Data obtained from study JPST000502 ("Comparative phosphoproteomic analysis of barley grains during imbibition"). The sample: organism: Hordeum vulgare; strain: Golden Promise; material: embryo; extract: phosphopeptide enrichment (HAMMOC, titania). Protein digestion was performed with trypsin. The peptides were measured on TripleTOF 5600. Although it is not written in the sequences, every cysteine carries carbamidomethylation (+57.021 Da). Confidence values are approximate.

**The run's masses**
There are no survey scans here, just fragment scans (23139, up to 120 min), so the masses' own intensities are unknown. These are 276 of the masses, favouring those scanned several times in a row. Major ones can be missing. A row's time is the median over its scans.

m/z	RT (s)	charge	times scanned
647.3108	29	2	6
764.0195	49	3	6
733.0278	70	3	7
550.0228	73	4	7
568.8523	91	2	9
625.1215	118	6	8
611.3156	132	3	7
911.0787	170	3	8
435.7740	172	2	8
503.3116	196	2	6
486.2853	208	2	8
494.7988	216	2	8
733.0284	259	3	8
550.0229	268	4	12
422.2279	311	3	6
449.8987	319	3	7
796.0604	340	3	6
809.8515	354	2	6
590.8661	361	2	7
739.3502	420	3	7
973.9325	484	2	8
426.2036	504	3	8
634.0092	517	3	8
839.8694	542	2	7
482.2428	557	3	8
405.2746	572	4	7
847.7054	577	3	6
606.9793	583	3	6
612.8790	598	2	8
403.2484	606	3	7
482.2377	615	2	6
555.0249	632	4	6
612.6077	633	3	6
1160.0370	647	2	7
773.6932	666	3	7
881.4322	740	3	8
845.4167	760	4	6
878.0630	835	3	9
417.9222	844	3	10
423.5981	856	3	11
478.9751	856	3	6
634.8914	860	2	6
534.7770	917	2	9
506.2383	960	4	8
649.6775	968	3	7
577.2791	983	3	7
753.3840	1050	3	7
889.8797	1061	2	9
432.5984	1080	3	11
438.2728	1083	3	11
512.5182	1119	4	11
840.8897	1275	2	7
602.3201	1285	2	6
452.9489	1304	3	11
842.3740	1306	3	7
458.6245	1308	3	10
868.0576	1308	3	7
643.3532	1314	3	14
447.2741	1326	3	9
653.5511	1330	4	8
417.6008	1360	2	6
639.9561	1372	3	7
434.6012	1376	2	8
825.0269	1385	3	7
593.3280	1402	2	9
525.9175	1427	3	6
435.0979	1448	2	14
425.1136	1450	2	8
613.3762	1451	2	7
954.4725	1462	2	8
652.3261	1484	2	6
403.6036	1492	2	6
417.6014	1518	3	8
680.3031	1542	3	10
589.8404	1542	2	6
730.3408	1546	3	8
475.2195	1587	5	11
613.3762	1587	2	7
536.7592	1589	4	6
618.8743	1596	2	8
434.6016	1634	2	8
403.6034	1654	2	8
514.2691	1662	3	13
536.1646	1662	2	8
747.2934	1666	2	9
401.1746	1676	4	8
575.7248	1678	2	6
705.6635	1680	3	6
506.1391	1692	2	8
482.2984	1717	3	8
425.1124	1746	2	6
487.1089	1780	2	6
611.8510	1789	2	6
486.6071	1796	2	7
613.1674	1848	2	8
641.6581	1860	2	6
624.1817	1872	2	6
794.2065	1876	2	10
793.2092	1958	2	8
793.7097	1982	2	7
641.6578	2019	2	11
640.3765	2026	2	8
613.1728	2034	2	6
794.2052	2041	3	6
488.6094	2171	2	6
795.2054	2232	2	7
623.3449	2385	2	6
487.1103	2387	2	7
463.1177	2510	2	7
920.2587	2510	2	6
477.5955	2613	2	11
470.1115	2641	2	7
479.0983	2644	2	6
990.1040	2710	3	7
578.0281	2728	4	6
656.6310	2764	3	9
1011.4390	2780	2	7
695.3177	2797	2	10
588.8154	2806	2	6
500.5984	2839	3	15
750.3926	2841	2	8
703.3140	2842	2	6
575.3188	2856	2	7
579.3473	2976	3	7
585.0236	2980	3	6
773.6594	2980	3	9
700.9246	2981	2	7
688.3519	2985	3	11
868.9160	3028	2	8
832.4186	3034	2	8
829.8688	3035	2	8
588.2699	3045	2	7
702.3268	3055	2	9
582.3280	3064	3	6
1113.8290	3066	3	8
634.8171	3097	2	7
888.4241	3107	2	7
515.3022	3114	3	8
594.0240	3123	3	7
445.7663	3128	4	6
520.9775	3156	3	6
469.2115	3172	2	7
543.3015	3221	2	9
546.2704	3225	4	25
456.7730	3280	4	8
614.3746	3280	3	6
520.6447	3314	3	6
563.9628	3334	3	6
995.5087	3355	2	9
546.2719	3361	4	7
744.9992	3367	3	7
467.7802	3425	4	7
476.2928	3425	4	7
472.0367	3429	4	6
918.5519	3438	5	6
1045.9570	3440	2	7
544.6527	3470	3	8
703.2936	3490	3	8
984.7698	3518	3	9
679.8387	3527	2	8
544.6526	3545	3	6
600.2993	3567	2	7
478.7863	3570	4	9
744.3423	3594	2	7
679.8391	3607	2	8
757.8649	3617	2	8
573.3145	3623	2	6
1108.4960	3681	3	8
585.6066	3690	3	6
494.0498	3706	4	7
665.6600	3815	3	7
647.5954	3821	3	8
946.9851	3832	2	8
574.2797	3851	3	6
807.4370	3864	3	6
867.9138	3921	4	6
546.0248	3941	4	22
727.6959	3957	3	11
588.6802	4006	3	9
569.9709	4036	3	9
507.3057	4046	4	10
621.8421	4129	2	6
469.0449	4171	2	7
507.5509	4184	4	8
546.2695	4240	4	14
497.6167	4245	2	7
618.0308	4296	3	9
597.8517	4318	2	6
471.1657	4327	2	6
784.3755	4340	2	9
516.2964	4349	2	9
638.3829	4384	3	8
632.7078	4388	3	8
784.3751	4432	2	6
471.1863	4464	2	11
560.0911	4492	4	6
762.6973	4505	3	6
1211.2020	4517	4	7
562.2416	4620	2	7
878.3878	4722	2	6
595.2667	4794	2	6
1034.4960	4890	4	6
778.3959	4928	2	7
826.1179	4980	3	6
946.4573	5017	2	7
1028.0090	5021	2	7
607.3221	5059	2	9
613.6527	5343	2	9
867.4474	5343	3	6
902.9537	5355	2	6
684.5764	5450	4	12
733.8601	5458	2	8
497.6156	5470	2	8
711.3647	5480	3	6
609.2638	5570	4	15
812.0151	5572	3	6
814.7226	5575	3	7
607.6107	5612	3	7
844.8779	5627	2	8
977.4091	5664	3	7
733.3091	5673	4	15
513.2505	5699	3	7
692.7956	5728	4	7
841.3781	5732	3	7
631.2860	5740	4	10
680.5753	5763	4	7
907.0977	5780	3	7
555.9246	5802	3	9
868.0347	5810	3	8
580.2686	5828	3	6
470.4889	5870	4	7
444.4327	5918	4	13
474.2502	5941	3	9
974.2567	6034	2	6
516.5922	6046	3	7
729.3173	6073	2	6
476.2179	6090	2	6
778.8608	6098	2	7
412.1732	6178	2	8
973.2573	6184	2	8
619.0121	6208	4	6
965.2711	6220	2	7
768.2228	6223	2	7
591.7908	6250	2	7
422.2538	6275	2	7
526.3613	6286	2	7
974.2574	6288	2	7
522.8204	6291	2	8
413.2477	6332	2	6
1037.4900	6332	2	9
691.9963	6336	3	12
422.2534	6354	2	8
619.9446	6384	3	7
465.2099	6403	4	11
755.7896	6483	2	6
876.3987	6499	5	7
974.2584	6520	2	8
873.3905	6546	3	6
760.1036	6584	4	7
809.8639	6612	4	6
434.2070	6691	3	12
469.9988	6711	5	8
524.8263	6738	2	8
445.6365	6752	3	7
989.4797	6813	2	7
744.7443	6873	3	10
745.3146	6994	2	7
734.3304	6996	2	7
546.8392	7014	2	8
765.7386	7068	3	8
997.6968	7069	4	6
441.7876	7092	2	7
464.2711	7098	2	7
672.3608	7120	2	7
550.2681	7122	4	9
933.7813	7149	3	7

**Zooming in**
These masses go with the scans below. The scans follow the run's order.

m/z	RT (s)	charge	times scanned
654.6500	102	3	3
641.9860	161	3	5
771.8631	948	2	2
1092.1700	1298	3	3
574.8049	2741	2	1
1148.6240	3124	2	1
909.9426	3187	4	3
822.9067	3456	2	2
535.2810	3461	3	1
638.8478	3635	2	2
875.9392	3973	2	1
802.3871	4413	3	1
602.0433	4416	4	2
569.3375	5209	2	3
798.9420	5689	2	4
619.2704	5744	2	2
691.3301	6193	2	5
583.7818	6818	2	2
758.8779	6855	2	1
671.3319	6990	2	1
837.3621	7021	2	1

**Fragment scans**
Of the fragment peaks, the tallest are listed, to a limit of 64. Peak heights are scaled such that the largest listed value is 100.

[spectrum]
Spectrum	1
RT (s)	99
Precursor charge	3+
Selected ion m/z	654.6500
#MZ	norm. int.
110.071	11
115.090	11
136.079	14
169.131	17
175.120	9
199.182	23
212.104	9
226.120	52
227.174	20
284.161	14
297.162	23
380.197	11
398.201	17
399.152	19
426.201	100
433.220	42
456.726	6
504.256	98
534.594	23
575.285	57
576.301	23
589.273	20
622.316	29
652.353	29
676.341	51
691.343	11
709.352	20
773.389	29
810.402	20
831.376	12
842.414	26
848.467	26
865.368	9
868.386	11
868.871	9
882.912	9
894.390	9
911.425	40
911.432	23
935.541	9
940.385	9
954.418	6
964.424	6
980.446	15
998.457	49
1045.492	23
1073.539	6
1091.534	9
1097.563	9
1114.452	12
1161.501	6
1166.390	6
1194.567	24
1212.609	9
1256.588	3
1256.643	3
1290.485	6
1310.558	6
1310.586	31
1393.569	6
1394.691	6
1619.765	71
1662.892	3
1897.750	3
Matches:
#1 ILPQAEPVSSS(ph)PTAASGNR - fairly confident
Interpreted peaks: 175.120 y(1), 433.220 y(4), 504.256 y(5), 575.285 y(6), 676.341 y(7), 773.389 y(8), 940.385 y(9), 1114.452 y(11), 1310.586 y(13), 868.386 y(17)²⁺, 227.174 b(2), 842.414 y(9)-H3PO4, 1212.609 y(13)-H3PO4, 199.182 a(2), 284.161 int(PVS), 426.201 int(PQAE), 622.316 int(PQAEPV)

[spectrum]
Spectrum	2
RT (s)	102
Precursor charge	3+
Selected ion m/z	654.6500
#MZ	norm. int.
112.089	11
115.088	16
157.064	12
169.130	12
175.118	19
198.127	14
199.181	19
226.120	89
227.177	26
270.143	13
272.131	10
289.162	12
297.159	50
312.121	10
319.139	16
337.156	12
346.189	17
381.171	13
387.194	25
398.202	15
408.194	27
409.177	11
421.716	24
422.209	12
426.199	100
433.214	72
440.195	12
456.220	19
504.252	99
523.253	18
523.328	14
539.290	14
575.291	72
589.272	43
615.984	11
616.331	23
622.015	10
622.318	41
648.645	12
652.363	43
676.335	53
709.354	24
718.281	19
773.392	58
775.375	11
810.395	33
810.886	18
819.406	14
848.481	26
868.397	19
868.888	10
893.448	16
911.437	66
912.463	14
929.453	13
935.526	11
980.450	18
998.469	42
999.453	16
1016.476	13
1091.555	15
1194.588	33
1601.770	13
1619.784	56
The same precursor as scan 1 and at about the same time. The peaks in common include scan 1's b(2), y(1), y(4), y(5), y(6), y(7), y(8) and y(17)²⁺.
Matches:
#1 ILPQAEPVSSS(ph)PTAASGNR - fairly confident
#2 ILPQAEPVSS(ph)SPTAASGNR - doubtful
The peaks do not settle the modification site.
Interpreted peaks, assuming the first: 175.118 y(1), 289.162 y(2), 346.189 y(3), 433.214 y(4), 504.252 y(5), 575.291 y(6), 676.335 y(7), 773.392 y(8), 387.194 y(8)²⁺, 868.397 y(17)²⁺, 227.177 b(2), 523.328 b(5), 652.363 b(6), 848.481 b(8), 935.526 b(9), 272.131 y(2)-NH3, 421.716 y(9)-H3PO4²⁺, 929.453 y(10)-H3PO4, 1016.476 y(11)-H3PO4, 819.406 y(17)-H3PO4²⁺, 1091.555 b(11)-H3PO4, 199.181 a(2), 648.645 precursor-H2O³⁺, 226.120 int(PQ), 270.143 int(PTA), 426.199 int(PQAE), 523.253 int(PQAEP), 622.318 int(PQAEPV)

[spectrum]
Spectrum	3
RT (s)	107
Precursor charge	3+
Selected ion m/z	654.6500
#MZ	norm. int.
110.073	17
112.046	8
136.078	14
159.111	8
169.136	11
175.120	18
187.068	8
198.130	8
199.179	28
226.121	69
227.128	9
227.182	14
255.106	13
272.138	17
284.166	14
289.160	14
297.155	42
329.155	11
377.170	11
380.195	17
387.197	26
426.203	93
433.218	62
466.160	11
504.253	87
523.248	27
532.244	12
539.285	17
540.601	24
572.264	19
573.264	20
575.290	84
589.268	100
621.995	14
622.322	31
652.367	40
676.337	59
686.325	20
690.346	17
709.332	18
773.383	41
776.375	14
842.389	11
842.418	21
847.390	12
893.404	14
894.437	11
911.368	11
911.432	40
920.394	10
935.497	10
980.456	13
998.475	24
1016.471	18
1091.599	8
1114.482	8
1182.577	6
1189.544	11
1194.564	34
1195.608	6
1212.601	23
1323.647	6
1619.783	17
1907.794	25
Same precursor as scan 1 and at about the same time. Shared peaks include that scan's y(1), y(4), y(5), y(6), y(7) and y(8).
Matches:
#1 ILPQAEPVSSS(ph)PTAASGNR - tentative
#2 ILPQAEPVS(ph)SSPTAASGNR - doubtful
#3 ILPQAEPVSS(ph)SPTAASGNR - doubtful
The peaks do not settle the modification site.
Interpreted peaks, assuming the first: 175.120 y(1), 289.160 y(2), 433.218 y(4), 504.253 y(5), 575.290 y(6), 676.337 y(7), 773.383 y(8), 387.197 y(8)²⁺, 652.367 b(6), 1189.544 b(11), 272.138 y(2)-NH3, 329.155 y(3)-NH3, 842.418 y(9)-H3PO4, 1016.471 y(11)-H3PO4, 1212.601 y(13)-H3PO4, 199.179 a(2), 621.995 precursor-H3PO4³⁺, 297.155 int(PQA), 523.248 int(PQAEP), 622.322 int(PQAEPV)

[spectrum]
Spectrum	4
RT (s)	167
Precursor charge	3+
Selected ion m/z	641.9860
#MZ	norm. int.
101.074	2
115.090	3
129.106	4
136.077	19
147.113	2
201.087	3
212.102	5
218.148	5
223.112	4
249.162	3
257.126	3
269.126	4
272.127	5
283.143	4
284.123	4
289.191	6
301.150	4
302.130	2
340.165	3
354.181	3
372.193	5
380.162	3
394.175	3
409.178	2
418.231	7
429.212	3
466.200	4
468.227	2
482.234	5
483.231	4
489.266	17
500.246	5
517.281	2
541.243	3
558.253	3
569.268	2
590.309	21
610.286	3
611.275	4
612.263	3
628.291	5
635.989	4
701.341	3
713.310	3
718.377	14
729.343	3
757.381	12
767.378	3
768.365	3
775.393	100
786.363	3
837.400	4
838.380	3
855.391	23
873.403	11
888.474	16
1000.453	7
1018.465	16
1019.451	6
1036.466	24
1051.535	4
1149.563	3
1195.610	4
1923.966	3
Matches:
#1 AAGTAQQTGSYIGQTAEAAK - confident
Interpreted peaks: 147.113 y(1), 218.148 y(2), 289.191 y(3), 418.231 y(4), 489.266 y(5), 590.309 y(6), 718.377 y(7), 775.393 y(8), 888.474 y(9), 1051.535 y(10), 1195.610 y(12), 301.150 b(4), 372.193 b(5), 500.246 b(6), 729.343 b(8), 786.363 b(9), 873.403 b(10), 1036.466 b(11), 1149.563 b(12), 701.341 y(7)-NH3, 757.381 y(8)-H2O, 283.143 b(4)-H2O, 354.181 b(5)-H2O, 482.234 b(6)-H2O, 610.286 b(7)-H2O, 611.275 b(7)-NH3, 768.365 b(9)-H2O, 855.391 b(10)-H2O, 1018.465 b(11)-H2O, 1019.451 b(11)-NH3, 635.989 precursor-H2O³⁺, 201.087 int(AE), 257.126 int(QQ), 136.077 immonium Y

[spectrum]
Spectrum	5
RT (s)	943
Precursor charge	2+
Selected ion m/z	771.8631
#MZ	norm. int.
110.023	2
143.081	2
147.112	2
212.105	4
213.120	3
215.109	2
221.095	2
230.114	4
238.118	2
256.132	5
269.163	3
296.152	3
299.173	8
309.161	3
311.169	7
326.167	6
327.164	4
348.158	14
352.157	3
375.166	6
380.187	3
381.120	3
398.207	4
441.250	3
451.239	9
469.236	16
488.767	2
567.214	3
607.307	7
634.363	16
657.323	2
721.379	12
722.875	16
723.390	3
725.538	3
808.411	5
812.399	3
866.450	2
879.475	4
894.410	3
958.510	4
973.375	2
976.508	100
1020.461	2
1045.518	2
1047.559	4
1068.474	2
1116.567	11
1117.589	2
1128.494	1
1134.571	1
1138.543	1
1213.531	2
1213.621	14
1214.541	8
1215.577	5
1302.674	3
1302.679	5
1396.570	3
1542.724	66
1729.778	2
Matches:
#1 AASVS(ph)APASSPYNLK - fairly confident
Interpreted peaks: 147.112 y(1), 634.363 y(5), 721.379 y(6), 808.411 y(7), 976.508 y(9), 488.767 y(9)²⁺, 1047.559 y(10), 1214.541 y(11), 657.323 y(12)²⁺, 143.081 b(2), 230.114 b(3), 567.214 b(6), 958.510 y(9)-H2O, 1116.567 y(11)-H3PO4, 1302.674 y(13)-H3PO4, 212.105 b(3)-H2O, 311.169 b(4)-H2O, 398.207 b(5)-H3PO4, 469.236 b(6)-H3PO4, 722.875 precursor-H3PO4²⁺, 1542.724 precursor, 327.164 int(APAS), 348.158 int(SPY), 375.166 int(PYN)

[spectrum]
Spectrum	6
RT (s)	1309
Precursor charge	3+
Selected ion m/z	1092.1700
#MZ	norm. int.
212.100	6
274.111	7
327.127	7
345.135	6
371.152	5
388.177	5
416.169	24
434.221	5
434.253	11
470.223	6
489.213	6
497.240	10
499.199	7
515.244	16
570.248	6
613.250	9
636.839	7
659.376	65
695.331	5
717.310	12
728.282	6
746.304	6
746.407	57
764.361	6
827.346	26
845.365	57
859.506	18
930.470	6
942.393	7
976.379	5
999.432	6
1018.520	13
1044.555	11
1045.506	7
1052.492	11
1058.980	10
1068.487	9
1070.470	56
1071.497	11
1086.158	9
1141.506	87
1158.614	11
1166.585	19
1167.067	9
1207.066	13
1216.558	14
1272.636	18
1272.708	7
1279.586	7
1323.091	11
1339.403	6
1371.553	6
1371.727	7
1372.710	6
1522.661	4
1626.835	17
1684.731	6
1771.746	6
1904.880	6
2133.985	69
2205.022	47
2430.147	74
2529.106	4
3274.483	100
Matches:
#1 SDAAAVDSQPGAAPNES(ph)PSAVNNGQLSPGASTVK - fairly confident
Interpreted peaks: 434.253 y(4), 659.376 y(7), 746.407 y(8), 1044.555 y(11), 1158.614 y(12), 1272.636 y(13), 636.839 y(13)²⁺, 1371.727 y(14), 1626.835 y(17), 2133.985 y(21), 2205.022 y(22), 2430.147 y(25), 1279.586 y(26)²⁺, 1323.091 y(27)²⁺, 345.135 b(4), 515.244 b(6), 717.310 b(8), 845.365 b(9), 999.432 b(11), 1070.470 b(12), 1141.506 b(13), 2529.106 b(26), 1018.520 y(21)-H3PO4²⁺, 1058.980 y(21)-NH3²⁺, 1166.585 y(25)-H3PO4²⁺, 1207.066 y(25)-NH3²⁺, 327.127 b(4)-H2O, 497.240 b(6)-H2O, 827.346 b(9)-H2O, 1904.880 b(21)-H3PO4, 1086.158 precursor-H2O³⁺, 3274.483 precursor

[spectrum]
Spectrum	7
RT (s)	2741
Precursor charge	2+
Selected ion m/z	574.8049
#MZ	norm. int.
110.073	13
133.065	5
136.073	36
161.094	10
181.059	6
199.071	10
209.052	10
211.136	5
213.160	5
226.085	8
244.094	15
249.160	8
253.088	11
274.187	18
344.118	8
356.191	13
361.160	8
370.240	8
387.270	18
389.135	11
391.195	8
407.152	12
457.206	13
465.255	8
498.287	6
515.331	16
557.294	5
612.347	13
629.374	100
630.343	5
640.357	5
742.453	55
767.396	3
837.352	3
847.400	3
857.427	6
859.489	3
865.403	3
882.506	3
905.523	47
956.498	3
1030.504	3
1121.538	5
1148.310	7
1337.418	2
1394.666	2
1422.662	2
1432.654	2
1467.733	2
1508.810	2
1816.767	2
Matches:
#1 ENYINQLVR - confident
Interpreted peaks: 274.187 y(2), 387.270 y(3), 515.331 y(4), 629.374 y(5), 742.453 y(6), 905.523 y(7), 244.094 b(2), 407.152 b(3), 370.240 y(3)-NH3, 612.347 y(5)-NH3, 226.085 b(2)-H2O, 857.427 b(7)-H2O, 956.498 b(8)-H2O, 213.160 int(LV), 356.191 int(INQ), 391.195 int(NYI), 136.073 immonium Y

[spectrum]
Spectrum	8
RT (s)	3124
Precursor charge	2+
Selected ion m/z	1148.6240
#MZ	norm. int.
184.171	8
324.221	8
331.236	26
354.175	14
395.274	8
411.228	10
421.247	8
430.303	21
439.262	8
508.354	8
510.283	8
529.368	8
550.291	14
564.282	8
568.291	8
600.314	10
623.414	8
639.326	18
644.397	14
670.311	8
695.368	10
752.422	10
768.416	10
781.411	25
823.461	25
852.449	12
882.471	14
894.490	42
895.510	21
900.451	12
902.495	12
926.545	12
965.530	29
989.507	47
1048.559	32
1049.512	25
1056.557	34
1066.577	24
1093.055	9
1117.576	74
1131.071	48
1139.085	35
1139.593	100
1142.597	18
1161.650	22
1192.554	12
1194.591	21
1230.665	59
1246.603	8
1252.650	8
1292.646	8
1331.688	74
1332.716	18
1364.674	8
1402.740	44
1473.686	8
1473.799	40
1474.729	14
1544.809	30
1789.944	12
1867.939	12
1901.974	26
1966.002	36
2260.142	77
Matches:
#1 LAPILDEAAATLQSEEDVVIAK - fairly confident
Interpreted peaks: 331.236 y(3), 430.303 y(4), 529.368 y(5), 644.397 y(6), 902.495 y(8), 989.507 y(9), 1117.576 y(10), 1230.665 y(11), 1331.688 y(12), 1402.740 y(13), 1473.799 y(14), 1544.809 y(15), 1901.974 y(18), 1056.557 y(20)²⁺, 508.354 b(5), 752.422 b(7), 823.461 b(8), 894.490 b(9), 965.530 b(10), 1066.577 b(11), 1966.002 b(19), 1048.559 b(11)-H2O, 1161.650 b(12)-H2O, 1139.593 precursor-H2O²⁺

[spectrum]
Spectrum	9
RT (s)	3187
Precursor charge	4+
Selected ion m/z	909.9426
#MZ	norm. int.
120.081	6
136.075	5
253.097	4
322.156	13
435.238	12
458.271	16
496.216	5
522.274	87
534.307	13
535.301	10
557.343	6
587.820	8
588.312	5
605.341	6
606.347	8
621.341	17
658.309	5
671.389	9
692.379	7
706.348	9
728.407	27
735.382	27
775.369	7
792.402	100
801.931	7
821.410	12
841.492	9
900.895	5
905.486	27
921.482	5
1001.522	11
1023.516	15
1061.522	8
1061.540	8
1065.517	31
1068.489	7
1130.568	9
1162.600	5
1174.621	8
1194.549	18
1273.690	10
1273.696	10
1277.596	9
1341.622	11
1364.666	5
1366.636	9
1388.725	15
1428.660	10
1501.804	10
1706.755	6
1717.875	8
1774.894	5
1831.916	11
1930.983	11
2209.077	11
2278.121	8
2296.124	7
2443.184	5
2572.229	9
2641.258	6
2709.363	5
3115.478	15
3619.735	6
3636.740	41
Matches:
#1 DHDKPIQQVLVDLTDGGVDYSFECIGNVSIM(ox)R - confident
Interpreted peaks: 322.156 y(2), 435.238 y(3), 522.274 y(4), 621.341 y(5), 735.382 y(6), 792.402 y(7), 905.486 y(8), 1065.517 y(9), 1194.549 y(10), 1341.622 y(11), 1428.660 y(12), 1706.755 y(14), 1068.489 y(19)²⁺, 253.097 b(2), 496.216 b(4), 706.348 b(6), 1061.540 b(9), 1174.621 b(10), 587.820 b(10)²⁺, 1273.690 b(11), 1388.725 b(12), 1501.804 b(13), 801.931 b(14)²⁺, 1717.875 b(15), 1774.894 b(16), 1831.916 b(17), 1930.983 b(18), 1023.516 b(19)²⁺, 2209.077 b(20), 2296.124 b(21), 2443.184 b(22), 2572.229 b(23), 1366.636 b(24)²⁺, 3115.478 b(28), 458.271 y(4)-CH4SO, 557.343 y(5)-CH4SO, 671.389 y(6)-CH4SO, 728.407 y(7)-CH4SO, 775.369 y(7)-NH3, 841.492 y(8)-CH4SO, 1001.522 y(9)-CH4SO, 1130.568 y(10)-CH4SO, 1364.666 y(12)-CH4SO, 2278.121 b(21)-H2O, 1277.596 b(23)-H2O²⁺, 3636.740 precursor, 120.081 immonium F, 136.075 immonium Y

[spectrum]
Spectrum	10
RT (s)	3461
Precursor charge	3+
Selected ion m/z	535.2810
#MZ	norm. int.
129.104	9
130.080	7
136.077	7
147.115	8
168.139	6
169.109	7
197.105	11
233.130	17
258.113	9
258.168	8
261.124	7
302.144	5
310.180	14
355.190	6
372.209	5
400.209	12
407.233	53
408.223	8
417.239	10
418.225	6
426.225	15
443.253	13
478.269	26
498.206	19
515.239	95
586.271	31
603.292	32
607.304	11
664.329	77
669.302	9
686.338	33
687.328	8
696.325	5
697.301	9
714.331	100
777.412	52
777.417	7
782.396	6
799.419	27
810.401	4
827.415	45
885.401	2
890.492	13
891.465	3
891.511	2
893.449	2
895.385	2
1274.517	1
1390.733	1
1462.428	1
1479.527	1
Matches:
#1 RGWDAQILGEAPYK - confident
Interpreted peaks: 147.115 y(1), 310.180 y(2), 407.233 y(3), 478.269 y(4), 607.304 y(5), 664.329 y(6), 777.412 y(7), 890.492 y(8), 400.209 b(3), 515.239 b(4), 586.271 b(5), 714.331 b(6), 827.415 b(7), 687.328 y(12)-NH3²⁺, 197.105 b(2)-NH3, 498.206 b(4)-NH3, 696.325 b(6)-H2O, 697.301 b(6)-NH3, 810.401 b(7)-NH3, 372.209 a(3), 686.338 a(6), 799.419 a(7), 233.130 int(PY-CO), 261.124 int(PY), 136.077 immonium Y

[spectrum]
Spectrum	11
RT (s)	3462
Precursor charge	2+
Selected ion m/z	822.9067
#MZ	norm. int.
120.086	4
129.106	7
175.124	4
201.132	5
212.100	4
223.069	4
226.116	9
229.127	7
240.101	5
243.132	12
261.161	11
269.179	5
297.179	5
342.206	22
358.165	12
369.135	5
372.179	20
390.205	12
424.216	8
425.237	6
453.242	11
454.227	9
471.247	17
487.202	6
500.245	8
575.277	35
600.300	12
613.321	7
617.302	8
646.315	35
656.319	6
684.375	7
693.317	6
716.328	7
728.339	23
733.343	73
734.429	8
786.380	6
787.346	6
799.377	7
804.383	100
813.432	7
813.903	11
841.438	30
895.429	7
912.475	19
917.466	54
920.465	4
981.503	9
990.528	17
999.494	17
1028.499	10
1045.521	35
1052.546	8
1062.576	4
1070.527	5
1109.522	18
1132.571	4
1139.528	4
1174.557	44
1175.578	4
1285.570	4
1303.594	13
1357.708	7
Matches:
#1 LDLEEQLASAGQENK - confident
Interpreted peaks: 390.205 y(3), 575.277 y(5), 646.315 y(6), 733.343 y(7), 804.383 y(8), 917.466 y(9), 1045.521 y(10), 1174.557 y(11), 1303.594 y(12), 342.206 b(3), 471.247 b(4), 728.339 b(6), 841.438 b(7), 912.475 b(8), 999.494 b(9), 1070.527 b(10), 500.245 y(4)-H2O, 716.328 y(7)-NH3, 786.380 y(8)-H2O, 787.346 y(8)-NH3, 1028.499 y(10)-NH3, 453.242 b(4)-H2O, 895.429 b(8)-NH3, 981.503 b(9)-H2O, 1052.546 b(10)-H2O, 813.432 a(7), 813.903 precursor-H2O²⁺, 243.132 int(LE), 487.202 int(DLEE)

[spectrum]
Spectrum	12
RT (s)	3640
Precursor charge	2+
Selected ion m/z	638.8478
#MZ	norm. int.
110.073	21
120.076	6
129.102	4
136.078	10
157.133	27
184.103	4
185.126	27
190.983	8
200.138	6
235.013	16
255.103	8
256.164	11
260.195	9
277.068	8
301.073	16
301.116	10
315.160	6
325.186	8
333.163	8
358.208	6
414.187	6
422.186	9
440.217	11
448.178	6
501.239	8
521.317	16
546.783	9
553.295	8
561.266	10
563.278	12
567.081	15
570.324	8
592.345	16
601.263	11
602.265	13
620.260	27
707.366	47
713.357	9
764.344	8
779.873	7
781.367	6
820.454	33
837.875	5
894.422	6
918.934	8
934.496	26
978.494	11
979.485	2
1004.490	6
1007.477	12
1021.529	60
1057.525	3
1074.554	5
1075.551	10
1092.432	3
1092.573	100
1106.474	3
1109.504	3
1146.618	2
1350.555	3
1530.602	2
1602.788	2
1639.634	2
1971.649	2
Matches:
#1 AIASNIDANFLK - confident
Interpreted peaks: 260.195 y(2), 521.317 y(4), 592.345 y(5), 707.366 y(6), 820.454 y(7), 934.496 y(8), 1021.529 y(9), 1092.573 y(10), 546.783 y(10)²⁺, 185.126 b(2), 256.164 b(3), 570.324 b(6), 129.102 y(1)-H2O, 1004.490 y(9)-NH3, 1074.554 y(10)-H2O, 1075.551 y(10)-NH3, 325.186 b(4)-H2O, 440.217 b(5)-NH3, 553.295 b(6)-NH3, 157.133 a(2), 301.116 int(DAN), 448.178 int(DANF)

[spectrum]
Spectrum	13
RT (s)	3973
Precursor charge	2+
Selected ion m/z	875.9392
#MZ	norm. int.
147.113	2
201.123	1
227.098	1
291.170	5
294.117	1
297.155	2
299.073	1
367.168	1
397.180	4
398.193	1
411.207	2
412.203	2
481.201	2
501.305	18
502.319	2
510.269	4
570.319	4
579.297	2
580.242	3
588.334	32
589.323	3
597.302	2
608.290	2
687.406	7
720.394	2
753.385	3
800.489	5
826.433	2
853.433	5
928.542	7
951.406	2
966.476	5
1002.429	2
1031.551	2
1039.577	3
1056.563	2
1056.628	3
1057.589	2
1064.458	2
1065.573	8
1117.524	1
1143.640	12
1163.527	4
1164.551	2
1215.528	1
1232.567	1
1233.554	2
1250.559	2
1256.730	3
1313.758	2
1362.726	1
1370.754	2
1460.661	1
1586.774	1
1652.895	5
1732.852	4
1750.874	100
Matches:
#1 VNS(ph)GGLSQQLVSPLGSK - confident
Interpreted peaks: 147.113 y(1), 291.170 y(3), 501.305 y(5), 588.334 y(6), 687.406 y(7), 800.489 y(8), 928.542 y(9), 1143.640 y(11), 1256.730 y(12), 1313.758 y(13), 1370.754 y(14), 951.406 b(9), 1064.458 b(10), 1163.527 b(11), 1250.559 b(12), 570.319 y(6)-H2O, 1039.577 y(10)-NH3, 720.394 y(15)-H3PO4²⁺, 397.180 b(5)-H3PO4, 510.269 b(6)-H3PO4, 597.302 b(7)-H3PO4, 853.433 b(9)-H3PO4, 1065.573 b(11)-H3PO4, 1232.567 b(12)-H2O, 1233.554 b(12)-NH3, 1362.726 b(14)-H3PO4, 1586.774 b(16)-H2O, 1750.874 precursor, 201.123 int(LS)

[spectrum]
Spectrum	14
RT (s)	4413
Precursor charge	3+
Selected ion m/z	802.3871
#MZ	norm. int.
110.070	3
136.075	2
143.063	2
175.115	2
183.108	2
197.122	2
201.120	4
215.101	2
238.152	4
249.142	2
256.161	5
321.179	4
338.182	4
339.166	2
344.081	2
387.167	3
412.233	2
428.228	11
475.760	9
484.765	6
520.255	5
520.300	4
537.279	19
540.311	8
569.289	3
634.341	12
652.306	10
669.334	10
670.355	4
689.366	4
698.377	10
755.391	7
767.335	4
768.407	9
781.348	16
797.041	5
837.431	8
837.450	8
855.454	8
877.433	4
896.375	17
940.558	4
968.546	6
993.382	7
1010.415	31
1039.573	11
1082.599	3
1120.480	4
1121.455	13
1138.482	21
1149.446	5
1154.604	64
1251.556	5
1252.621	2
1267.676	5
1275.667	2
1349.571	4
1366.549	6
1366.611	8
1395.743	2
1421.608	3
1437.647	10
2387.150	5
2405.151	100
Matches:
#1 HRVFEVSLADLQNDEDQAYR - confident
Interpreted peaks: 338.182 y(2), 537.279 y(4), 652.306 y(5), 781.348 y(6), 896.375 y(7), 1010.415 y(8), 1138.482 y(9), 1251.556 y(10), 1366.611 y(11), 1437.647 y(12), 197.122 b(3)²⁺, 540.311 b(4), 669.334 b(5), 768.407 b(6), 855.454 b(7), 428.228 b(7)²⁺, 968.546 b(8), 484.765 b(8)²⁺, 1039.573 b(9), 1154.604 b(10), 1267.676 b(11), 634.341 b(11)²⁺, 1395.743 b(12), 698.377 b(12)²⁺, 755.391 b(13)²⁺, 877.433 b(15)²⁺, 520.255 y(4)-NH3, 993.382 y(8)-NH3, 1120.480 y(9)-H2O, 1121.455 y(9)-NH3, 1349.571 y(11)-NH3, 767.335 y(13)-NH3²⁺, 837.431 b(7)-H2O, 475.760 b(8)-H2O²⁺, 569.289 b(10)-NH3²⁺, 689.366 b(12)-H2O²⁺, 2405.151 precursor, 110.070 immonium H, 136.075 immonium Y

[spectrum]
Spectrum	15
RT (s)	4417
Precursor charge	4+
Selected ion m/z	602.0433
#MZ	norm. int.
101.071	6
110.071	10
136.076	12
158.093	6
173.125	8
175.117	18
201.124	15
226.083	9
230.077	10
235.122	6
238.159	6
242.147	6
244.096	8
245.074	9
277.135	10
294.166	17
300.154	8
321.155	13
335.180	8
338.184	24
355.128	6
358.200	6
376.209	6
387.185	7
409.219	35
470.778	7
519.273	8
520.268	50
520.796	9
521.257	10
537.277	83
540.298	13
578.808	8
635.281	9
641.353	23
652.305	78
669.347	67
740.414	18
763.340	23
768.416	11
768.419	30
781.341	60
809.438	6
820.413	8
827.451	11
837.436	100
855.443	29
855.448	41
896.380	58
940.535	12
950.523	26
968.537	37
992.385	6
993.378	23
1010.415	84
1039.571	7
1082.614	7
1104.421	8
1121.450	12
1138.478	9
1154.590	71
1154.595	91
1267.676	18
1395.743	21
Same neutral mass as scan 14, at another charge and at about the same time. The peaks in common include that scan's b(12), y(2), y(4), y(5), y(6), y(7), y(8) and y(9).
Matches:
#1 HRVFEVSLADLQNDEDQAYR - confident
Interpreted peaks: 175.117 y(1), 338.184 y(2), 409.219 y(3), 537.277 y(4), 652.305 y(5), 781.341 y(6), 896.380 y(7), 1010.415 y(8), 1138.478 y(9), 294.166 b(2), 540.298 b(4), 669.347 b(5), 335.180 b(5)²⁺, 768.416 b(6), 855.448 b(7), 968.537 b(8), 1039.571 b(9), 1154.595 b(10), 1267.676 b(11), 1395.743 b(12), 158.093 y(1)-NH3, 321.155 y(2)-NH3, 635.281 y(5)-NH3, 763.340 y(6)-H2O, 993.378 y(8)-NH3, 1121.450 y(9)-NH3, 376.209 b(3)-NH3, 837.436 b(7)-H2O, 950.523 b(8)-H2O, 641.353 a(5), 827.451 a(7), 940.535 a(8), 201.124 int(SL), 230.077 int(ND), 300.154 int(LAD), 387.185 int(SLAD), 101.071 immonium Q, 110.071 immonium H, 136.076 immonium Y

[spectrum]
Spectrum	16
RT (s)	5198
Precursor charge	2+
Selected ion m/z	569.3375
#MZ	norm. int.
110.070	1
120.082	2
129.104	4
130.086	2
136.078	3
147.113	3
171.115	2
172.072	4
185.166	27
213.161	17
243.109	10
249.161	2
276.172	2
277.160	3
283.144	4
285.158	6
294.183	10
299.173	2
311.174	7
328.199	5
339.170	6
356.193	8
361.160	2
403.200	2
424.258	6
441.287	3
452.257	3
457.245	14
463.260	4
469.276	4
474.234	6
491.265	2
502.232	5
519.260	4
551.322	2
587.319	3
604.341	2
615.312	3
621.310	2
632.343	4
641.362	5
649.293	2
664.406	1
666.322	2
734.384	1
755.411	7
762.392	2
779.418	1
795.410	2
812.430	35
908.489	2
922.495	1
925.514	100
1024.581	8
Matches:
#1 LVLGNALYFK - confident
Interpreted peaks: 147.113 y(1), 294.183 y(2), 457.245 y(3), 641.362 y(5), 755.411 y(6), 812.430 y(7), 925.514 y(8), 463.260 y(8)²⁺, 1024.581 y(9), 213.161 b(2), 129.104 y(1)-H2O, 130.086 y(1)-NH3, 276.172 y(2)-H2O, 795.410 y(7)-NH3, 908.489 y(8)-NH3, 551.322 b(6)-NH3, 664.406 b(7)-NH3, 185.166 a(2), 172.072 int(GN), 243.109 int(GNA), 285.158 int(LGN), 299.173 int(NAL), 356.193 int(LGNA), 120.082 immonium F, 136.078 immonium Y

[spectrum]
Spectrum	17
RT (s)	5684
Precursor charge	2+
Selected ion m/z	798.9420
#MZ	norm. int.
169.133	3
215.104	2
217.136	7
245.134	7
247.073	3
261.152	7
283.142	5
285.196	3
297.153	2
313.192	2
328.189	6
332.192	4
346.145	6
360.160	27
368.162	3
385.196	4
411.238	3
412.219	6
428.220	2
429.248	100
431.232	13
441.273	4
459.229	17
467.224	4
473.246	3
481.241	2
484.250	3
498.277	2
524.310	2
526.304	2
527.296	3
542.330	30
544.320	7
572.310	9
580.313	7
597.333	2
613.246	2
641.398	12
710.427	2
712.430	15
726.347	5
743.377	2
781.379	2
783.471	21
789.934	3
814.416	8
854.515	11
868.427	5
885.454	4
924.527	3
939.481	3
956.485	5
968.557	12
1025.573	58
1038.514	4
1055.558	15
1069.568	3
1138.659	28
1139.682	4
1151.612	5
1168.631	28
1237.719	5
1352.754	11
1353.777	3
Matches:
#1 LMDVLGNAAAVLPANK - confident
Interpreted peaks: 261.152 y(2), 332.192 y(3), 429.248 y(4), 542.330 y(5), 641.398 y(6), 712.430 y(7), 783.471 y(8), 854.515 y(9), 968.557 y(10), 1025.573 y(11), 1138.659 y(12), 1237.719 y(13), 1352.754 y(14), 245.134 b(2), 360.160 b(3), 459.229 b(4), 572.310 b(5), 743.377 b(7), 814.416 b(8), 885.454 b(9), 956.485 b(10), 1055.558 b(11), 1168.631 b(12), 411.238 y(4)-H2O, 412.219 y(4)-NH3, 726.347 b(7)-NH3, 868.427 b(9)-NH3, 1038.514 b(11)-NH3, 1151.612 b(12)-NH3, 217.136 a(2), 431.232 a(4), 544.320 a(5), 789.934 precursor-H2O²⁺, 215.104 int(DV), 247.073 int(MD), 283.142 int(PAN), 328.189 int(DVL), 346.145 int(MDV)

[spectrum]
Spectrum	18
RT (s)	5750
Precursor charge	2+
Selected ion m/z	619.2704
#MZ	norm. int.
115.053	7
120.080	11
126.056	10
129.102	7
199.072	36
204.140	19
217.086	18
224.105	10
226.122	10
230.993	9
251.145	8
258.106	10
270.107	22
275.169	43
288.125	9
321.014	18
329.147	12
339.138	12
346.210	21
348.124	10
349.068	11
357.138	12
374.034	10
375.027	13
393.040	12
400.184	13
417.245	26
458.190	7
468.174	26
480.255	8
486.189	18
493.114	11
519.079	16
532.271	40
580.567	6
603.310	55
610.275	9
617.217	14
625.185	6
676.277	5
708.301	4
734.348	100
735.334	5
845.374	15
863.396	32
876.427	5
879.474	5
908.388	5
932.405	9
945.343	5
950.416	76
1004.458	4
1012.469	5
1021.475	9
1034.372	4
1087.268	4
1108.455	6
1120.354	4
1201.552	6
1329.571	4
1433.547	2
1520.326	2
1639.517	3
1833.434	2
Matches:
#1 ESASEMADAAAGK - confident
Interpreted peaks: 275.169 y(3), 346.210 y(4), 417.245 y(5), 532.271 y(6), 603.310 y(7), 734.348 y(8), 863.396 y(9), 950.416 y(10), 1021.475 y(11), 217.086 b(2), 129.102 y(1)-H2O, 845.374 y(9)-H2O, 932.405 y(10)-H2O, 199.072 b(2)-H2O, 270.107 b(3)-H2O, 357.138 b(4)-H2O, 486.189 b(5)-H2O, 617.217 b(6)-H2O, 610.275 precursor-H2O²⁺, 329.147 int(ADAA), 348.124 int(SEM)

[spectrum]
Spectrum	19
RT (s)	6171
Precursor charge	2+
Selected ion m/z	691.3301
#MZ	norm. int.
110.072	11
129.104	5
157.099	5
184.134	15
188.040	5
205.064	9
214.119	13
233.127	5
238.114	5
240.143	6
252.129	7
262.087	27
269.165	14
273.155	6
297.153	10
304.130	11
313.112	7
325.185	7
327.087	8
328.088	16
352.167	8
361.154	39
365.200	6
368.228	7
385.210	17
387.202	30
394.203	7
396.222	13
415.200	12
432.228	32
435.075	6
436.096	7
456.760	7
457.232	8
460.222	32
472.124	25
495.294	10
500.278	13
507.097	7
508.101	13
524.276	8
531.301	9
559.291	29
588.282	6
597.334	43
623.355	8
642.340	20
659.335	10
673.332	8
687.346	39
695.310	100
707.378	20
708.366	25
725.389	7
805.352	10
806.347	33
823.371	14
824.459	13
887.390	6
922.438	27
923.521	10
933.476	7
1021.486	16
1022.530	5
Matches:
#1 VGGM(ox)VVQPLNS(ph)GK - confident
Interpreted peaks: 695.310 y(6), 823.371 y(7), 922.438 y(8), 157.099 b(2), 214.119 b(3), 361.154 b(4), 460.222 b(5), 559.291 b(6), 687.346 b(7), 273.155 y(3)-H3PO4, 387.202 y(4)-H3PO4, 500.278 y(5)-H3PO4, 597.334 y(6)-H3PO4, 725.389 y(7)-H3PO4, 806.347 y(7)-NH3, 824.459 y(8)-H3PO4, 396.222 b(5)-CH4SO, 495.294 b(6)-CH4SO, 623.355 b(7)-CH4SO, 129.104 a(2), 432.228 a(5), 642.340 precursor-H3PO4²⁺, 659.335 precursor-CH4SO²⁺, 205.064 int(GM(ox)), 262.087 int(GGM(ox)), 304.130 int(GM(ox)V), 325.185 int(VQP)

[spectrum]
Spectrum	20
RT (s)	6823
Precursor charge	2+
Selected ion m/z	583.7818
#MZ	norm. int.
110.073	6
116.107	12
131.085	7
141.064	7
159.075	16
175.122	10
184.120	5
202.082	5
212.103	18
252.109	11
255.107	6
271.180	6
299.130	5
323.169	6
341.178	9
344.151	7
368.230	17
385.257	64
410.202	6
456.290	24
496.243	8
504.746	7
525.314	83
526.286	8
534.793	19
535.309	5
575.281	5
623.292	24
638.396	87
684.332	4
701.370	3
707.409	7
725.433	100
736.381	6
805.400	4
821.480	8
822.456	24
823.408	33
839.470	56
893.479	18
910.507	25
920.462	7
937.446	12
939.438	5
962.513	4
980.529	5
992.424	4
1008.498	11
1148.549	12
Matches:
#1 ASANSLS(ph)APIR - confident
Interpreted peaks: 175.122 y(1), 385.257 y(3), 456.290 y(4), 623.292 y(5), 736.381 y(6), 823.408 y(7), 937.446 y(8), 1008.498 y(9), 504.746 y(9)²⁺, 159.075 b(2), 344.151 b(4), 271.180 y(2)-NH3, 368.230 y(3)-NH3, 525.314 y(5)-H3PO4, 638.396 y(6)-H3PO4, 725.433 y(7)-H3PO4, 805.400 y(7)-H2O, 839.470 y(8)-H3PO4, 910.507 y(9)-H3PO4, 496.243 y(9)-NH3²⁺, 141.064 b(2)-H2O, 212.103 b(3)-H2O, 684.332 b(8)-H3PO4, 534.793 precursor-H3PO4²⁺, 202.082 int(NS)

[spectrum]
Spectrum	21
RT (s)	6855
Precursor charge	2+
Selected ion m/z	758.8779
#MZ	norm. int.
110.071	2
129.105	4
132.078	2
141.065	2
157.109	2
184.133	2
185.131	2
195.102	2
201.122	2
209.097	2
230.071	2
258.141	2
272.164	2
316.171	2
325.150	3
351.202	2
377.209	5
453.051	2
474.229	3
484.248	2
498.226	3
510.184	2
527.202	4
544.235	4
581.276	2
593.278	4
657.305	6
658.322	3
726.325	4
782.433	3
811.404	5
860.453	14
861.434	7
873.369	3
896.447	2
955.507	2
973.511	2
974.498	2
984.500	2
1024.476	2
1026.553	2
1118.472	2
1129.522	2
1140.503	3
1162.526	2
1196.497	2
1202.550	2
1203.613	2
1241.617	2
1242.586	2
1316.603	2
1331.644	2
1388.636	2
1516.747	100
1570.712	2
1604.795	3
Matches: unknown

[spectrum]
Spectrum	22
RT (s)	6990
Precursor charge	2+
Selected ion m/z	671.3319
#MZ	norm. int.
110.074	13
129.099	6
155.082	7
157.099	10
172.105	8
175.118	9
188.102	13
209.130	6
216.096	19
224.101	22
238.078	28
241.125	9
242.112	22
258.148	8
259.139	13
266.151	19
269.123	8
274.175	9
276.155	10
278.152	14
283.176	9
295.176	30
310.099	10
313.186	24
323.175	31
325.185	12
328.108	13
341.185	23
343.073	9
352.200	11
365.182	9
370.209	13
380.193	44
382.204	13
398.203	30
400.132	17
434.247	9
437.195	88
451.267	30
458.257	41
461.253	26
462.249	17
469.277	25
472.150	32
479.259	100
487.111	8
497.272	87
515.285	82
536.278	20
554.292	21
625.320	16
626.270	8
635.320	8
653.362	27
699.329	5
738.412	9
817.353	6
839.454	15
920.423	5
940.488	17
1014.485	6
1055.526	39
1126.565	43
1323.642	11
Matches:
#1 NTADTTIYSVEK - confident
Interpreted peaks: 276.155 y(2), 462.249 y(4), 625.320 y(5), 738.412 y(6), 839.454 y(7), 940.488 y(8), 1055.526 y(9), 1126.565 y(10), 216.096 b(2), 258.148 y(2)-H2O, 269.123 b(3)-H2O, 699.329 b(7)-H2O, 188.102 a(2), 259.139 a(3)

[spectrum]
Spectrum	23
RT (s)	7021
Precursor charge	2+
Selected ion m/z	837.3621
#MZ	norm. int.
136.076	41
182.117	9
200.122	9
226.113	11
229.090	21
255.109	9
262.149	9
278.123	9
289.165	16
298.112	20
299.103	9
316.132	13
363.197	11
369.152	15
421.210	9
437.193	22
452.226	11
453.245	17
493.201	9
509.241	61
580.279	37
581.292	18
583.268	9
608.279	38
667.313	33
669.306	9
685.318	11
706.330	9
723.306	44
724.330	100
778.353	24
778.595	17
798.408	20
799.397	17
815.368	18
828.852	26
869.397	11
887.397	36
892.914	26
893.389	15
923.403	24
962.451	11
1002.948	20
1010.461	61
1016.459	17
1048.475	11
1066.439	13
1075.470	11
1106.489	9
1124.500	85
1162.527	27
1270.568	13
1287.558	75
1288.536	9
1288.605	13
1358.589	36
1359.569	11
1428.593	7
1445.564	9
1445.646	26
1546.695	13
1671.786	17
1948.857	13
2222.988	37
Matches:
#1 NNSAYNSSIDNMTSR - confident
Interpreted peaks: 262.149 y(2), 363.197 y(3), 608.279 y(5), 723.306 y(6), 1010.461 y(9), 1124.500 y(10), 1287.558 y(11), 1358.589 y(12), 229.090 b(2), 1066.439 b(10), 1106.489 y(10)-H2O, 1428.593 y(13)-NH3, 298.112 b(3)-H2O, 369.152 b(4)-H2O, 828.852 precursor-NH3²⁺, 136.076 immonium Y

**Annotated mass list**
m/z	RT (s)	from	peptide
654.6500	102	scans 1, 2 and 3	ILPQAEPVSSS(ph)PTAASGNR
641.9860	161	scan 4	AAGTAQQTGSYIGQTAEAAK
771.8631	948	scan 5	AASVS(ph)APASSPYNLK
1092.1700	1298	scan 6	SDAAAVDSQPGAAPNES(ph)PSAVNNGQLSPGASTVK
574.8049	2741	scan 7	ENYINQLVR
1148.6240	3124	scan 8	LAPILDEAAATLQSEEDVVIAK
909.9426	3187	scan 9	DHDKPIQQVLVDLTDGGVDYSFECIGNVSIM(ox)R
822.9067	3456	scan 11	LDLEEQLASAGQENK
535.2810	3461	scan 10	RGWDAQILGEAPYK
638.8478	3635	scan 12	AIASNIDANFLK
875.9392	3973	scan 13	VNS(ph)GGLSQQLVSPLGSK
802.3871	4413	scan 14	HRVFEVSLADLQNDEDQAYR
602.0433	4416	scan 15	HRVFEVSLADLQNDEDQAYR
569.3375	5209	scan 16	LVLGNALYFK
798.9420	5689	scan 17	LMDVLGNAAAVLPANK
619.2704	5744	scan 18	ESASEMADAAAGK
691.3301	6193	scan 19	VGGM(ox)VVQPLNS(ph)GK
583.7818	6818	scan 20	ASANSLS(ph)APIR
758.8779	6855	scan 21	no label
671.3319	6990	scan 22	NTADTTIYSVEK
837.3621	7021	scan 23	NNSAYNSSIDNMTSR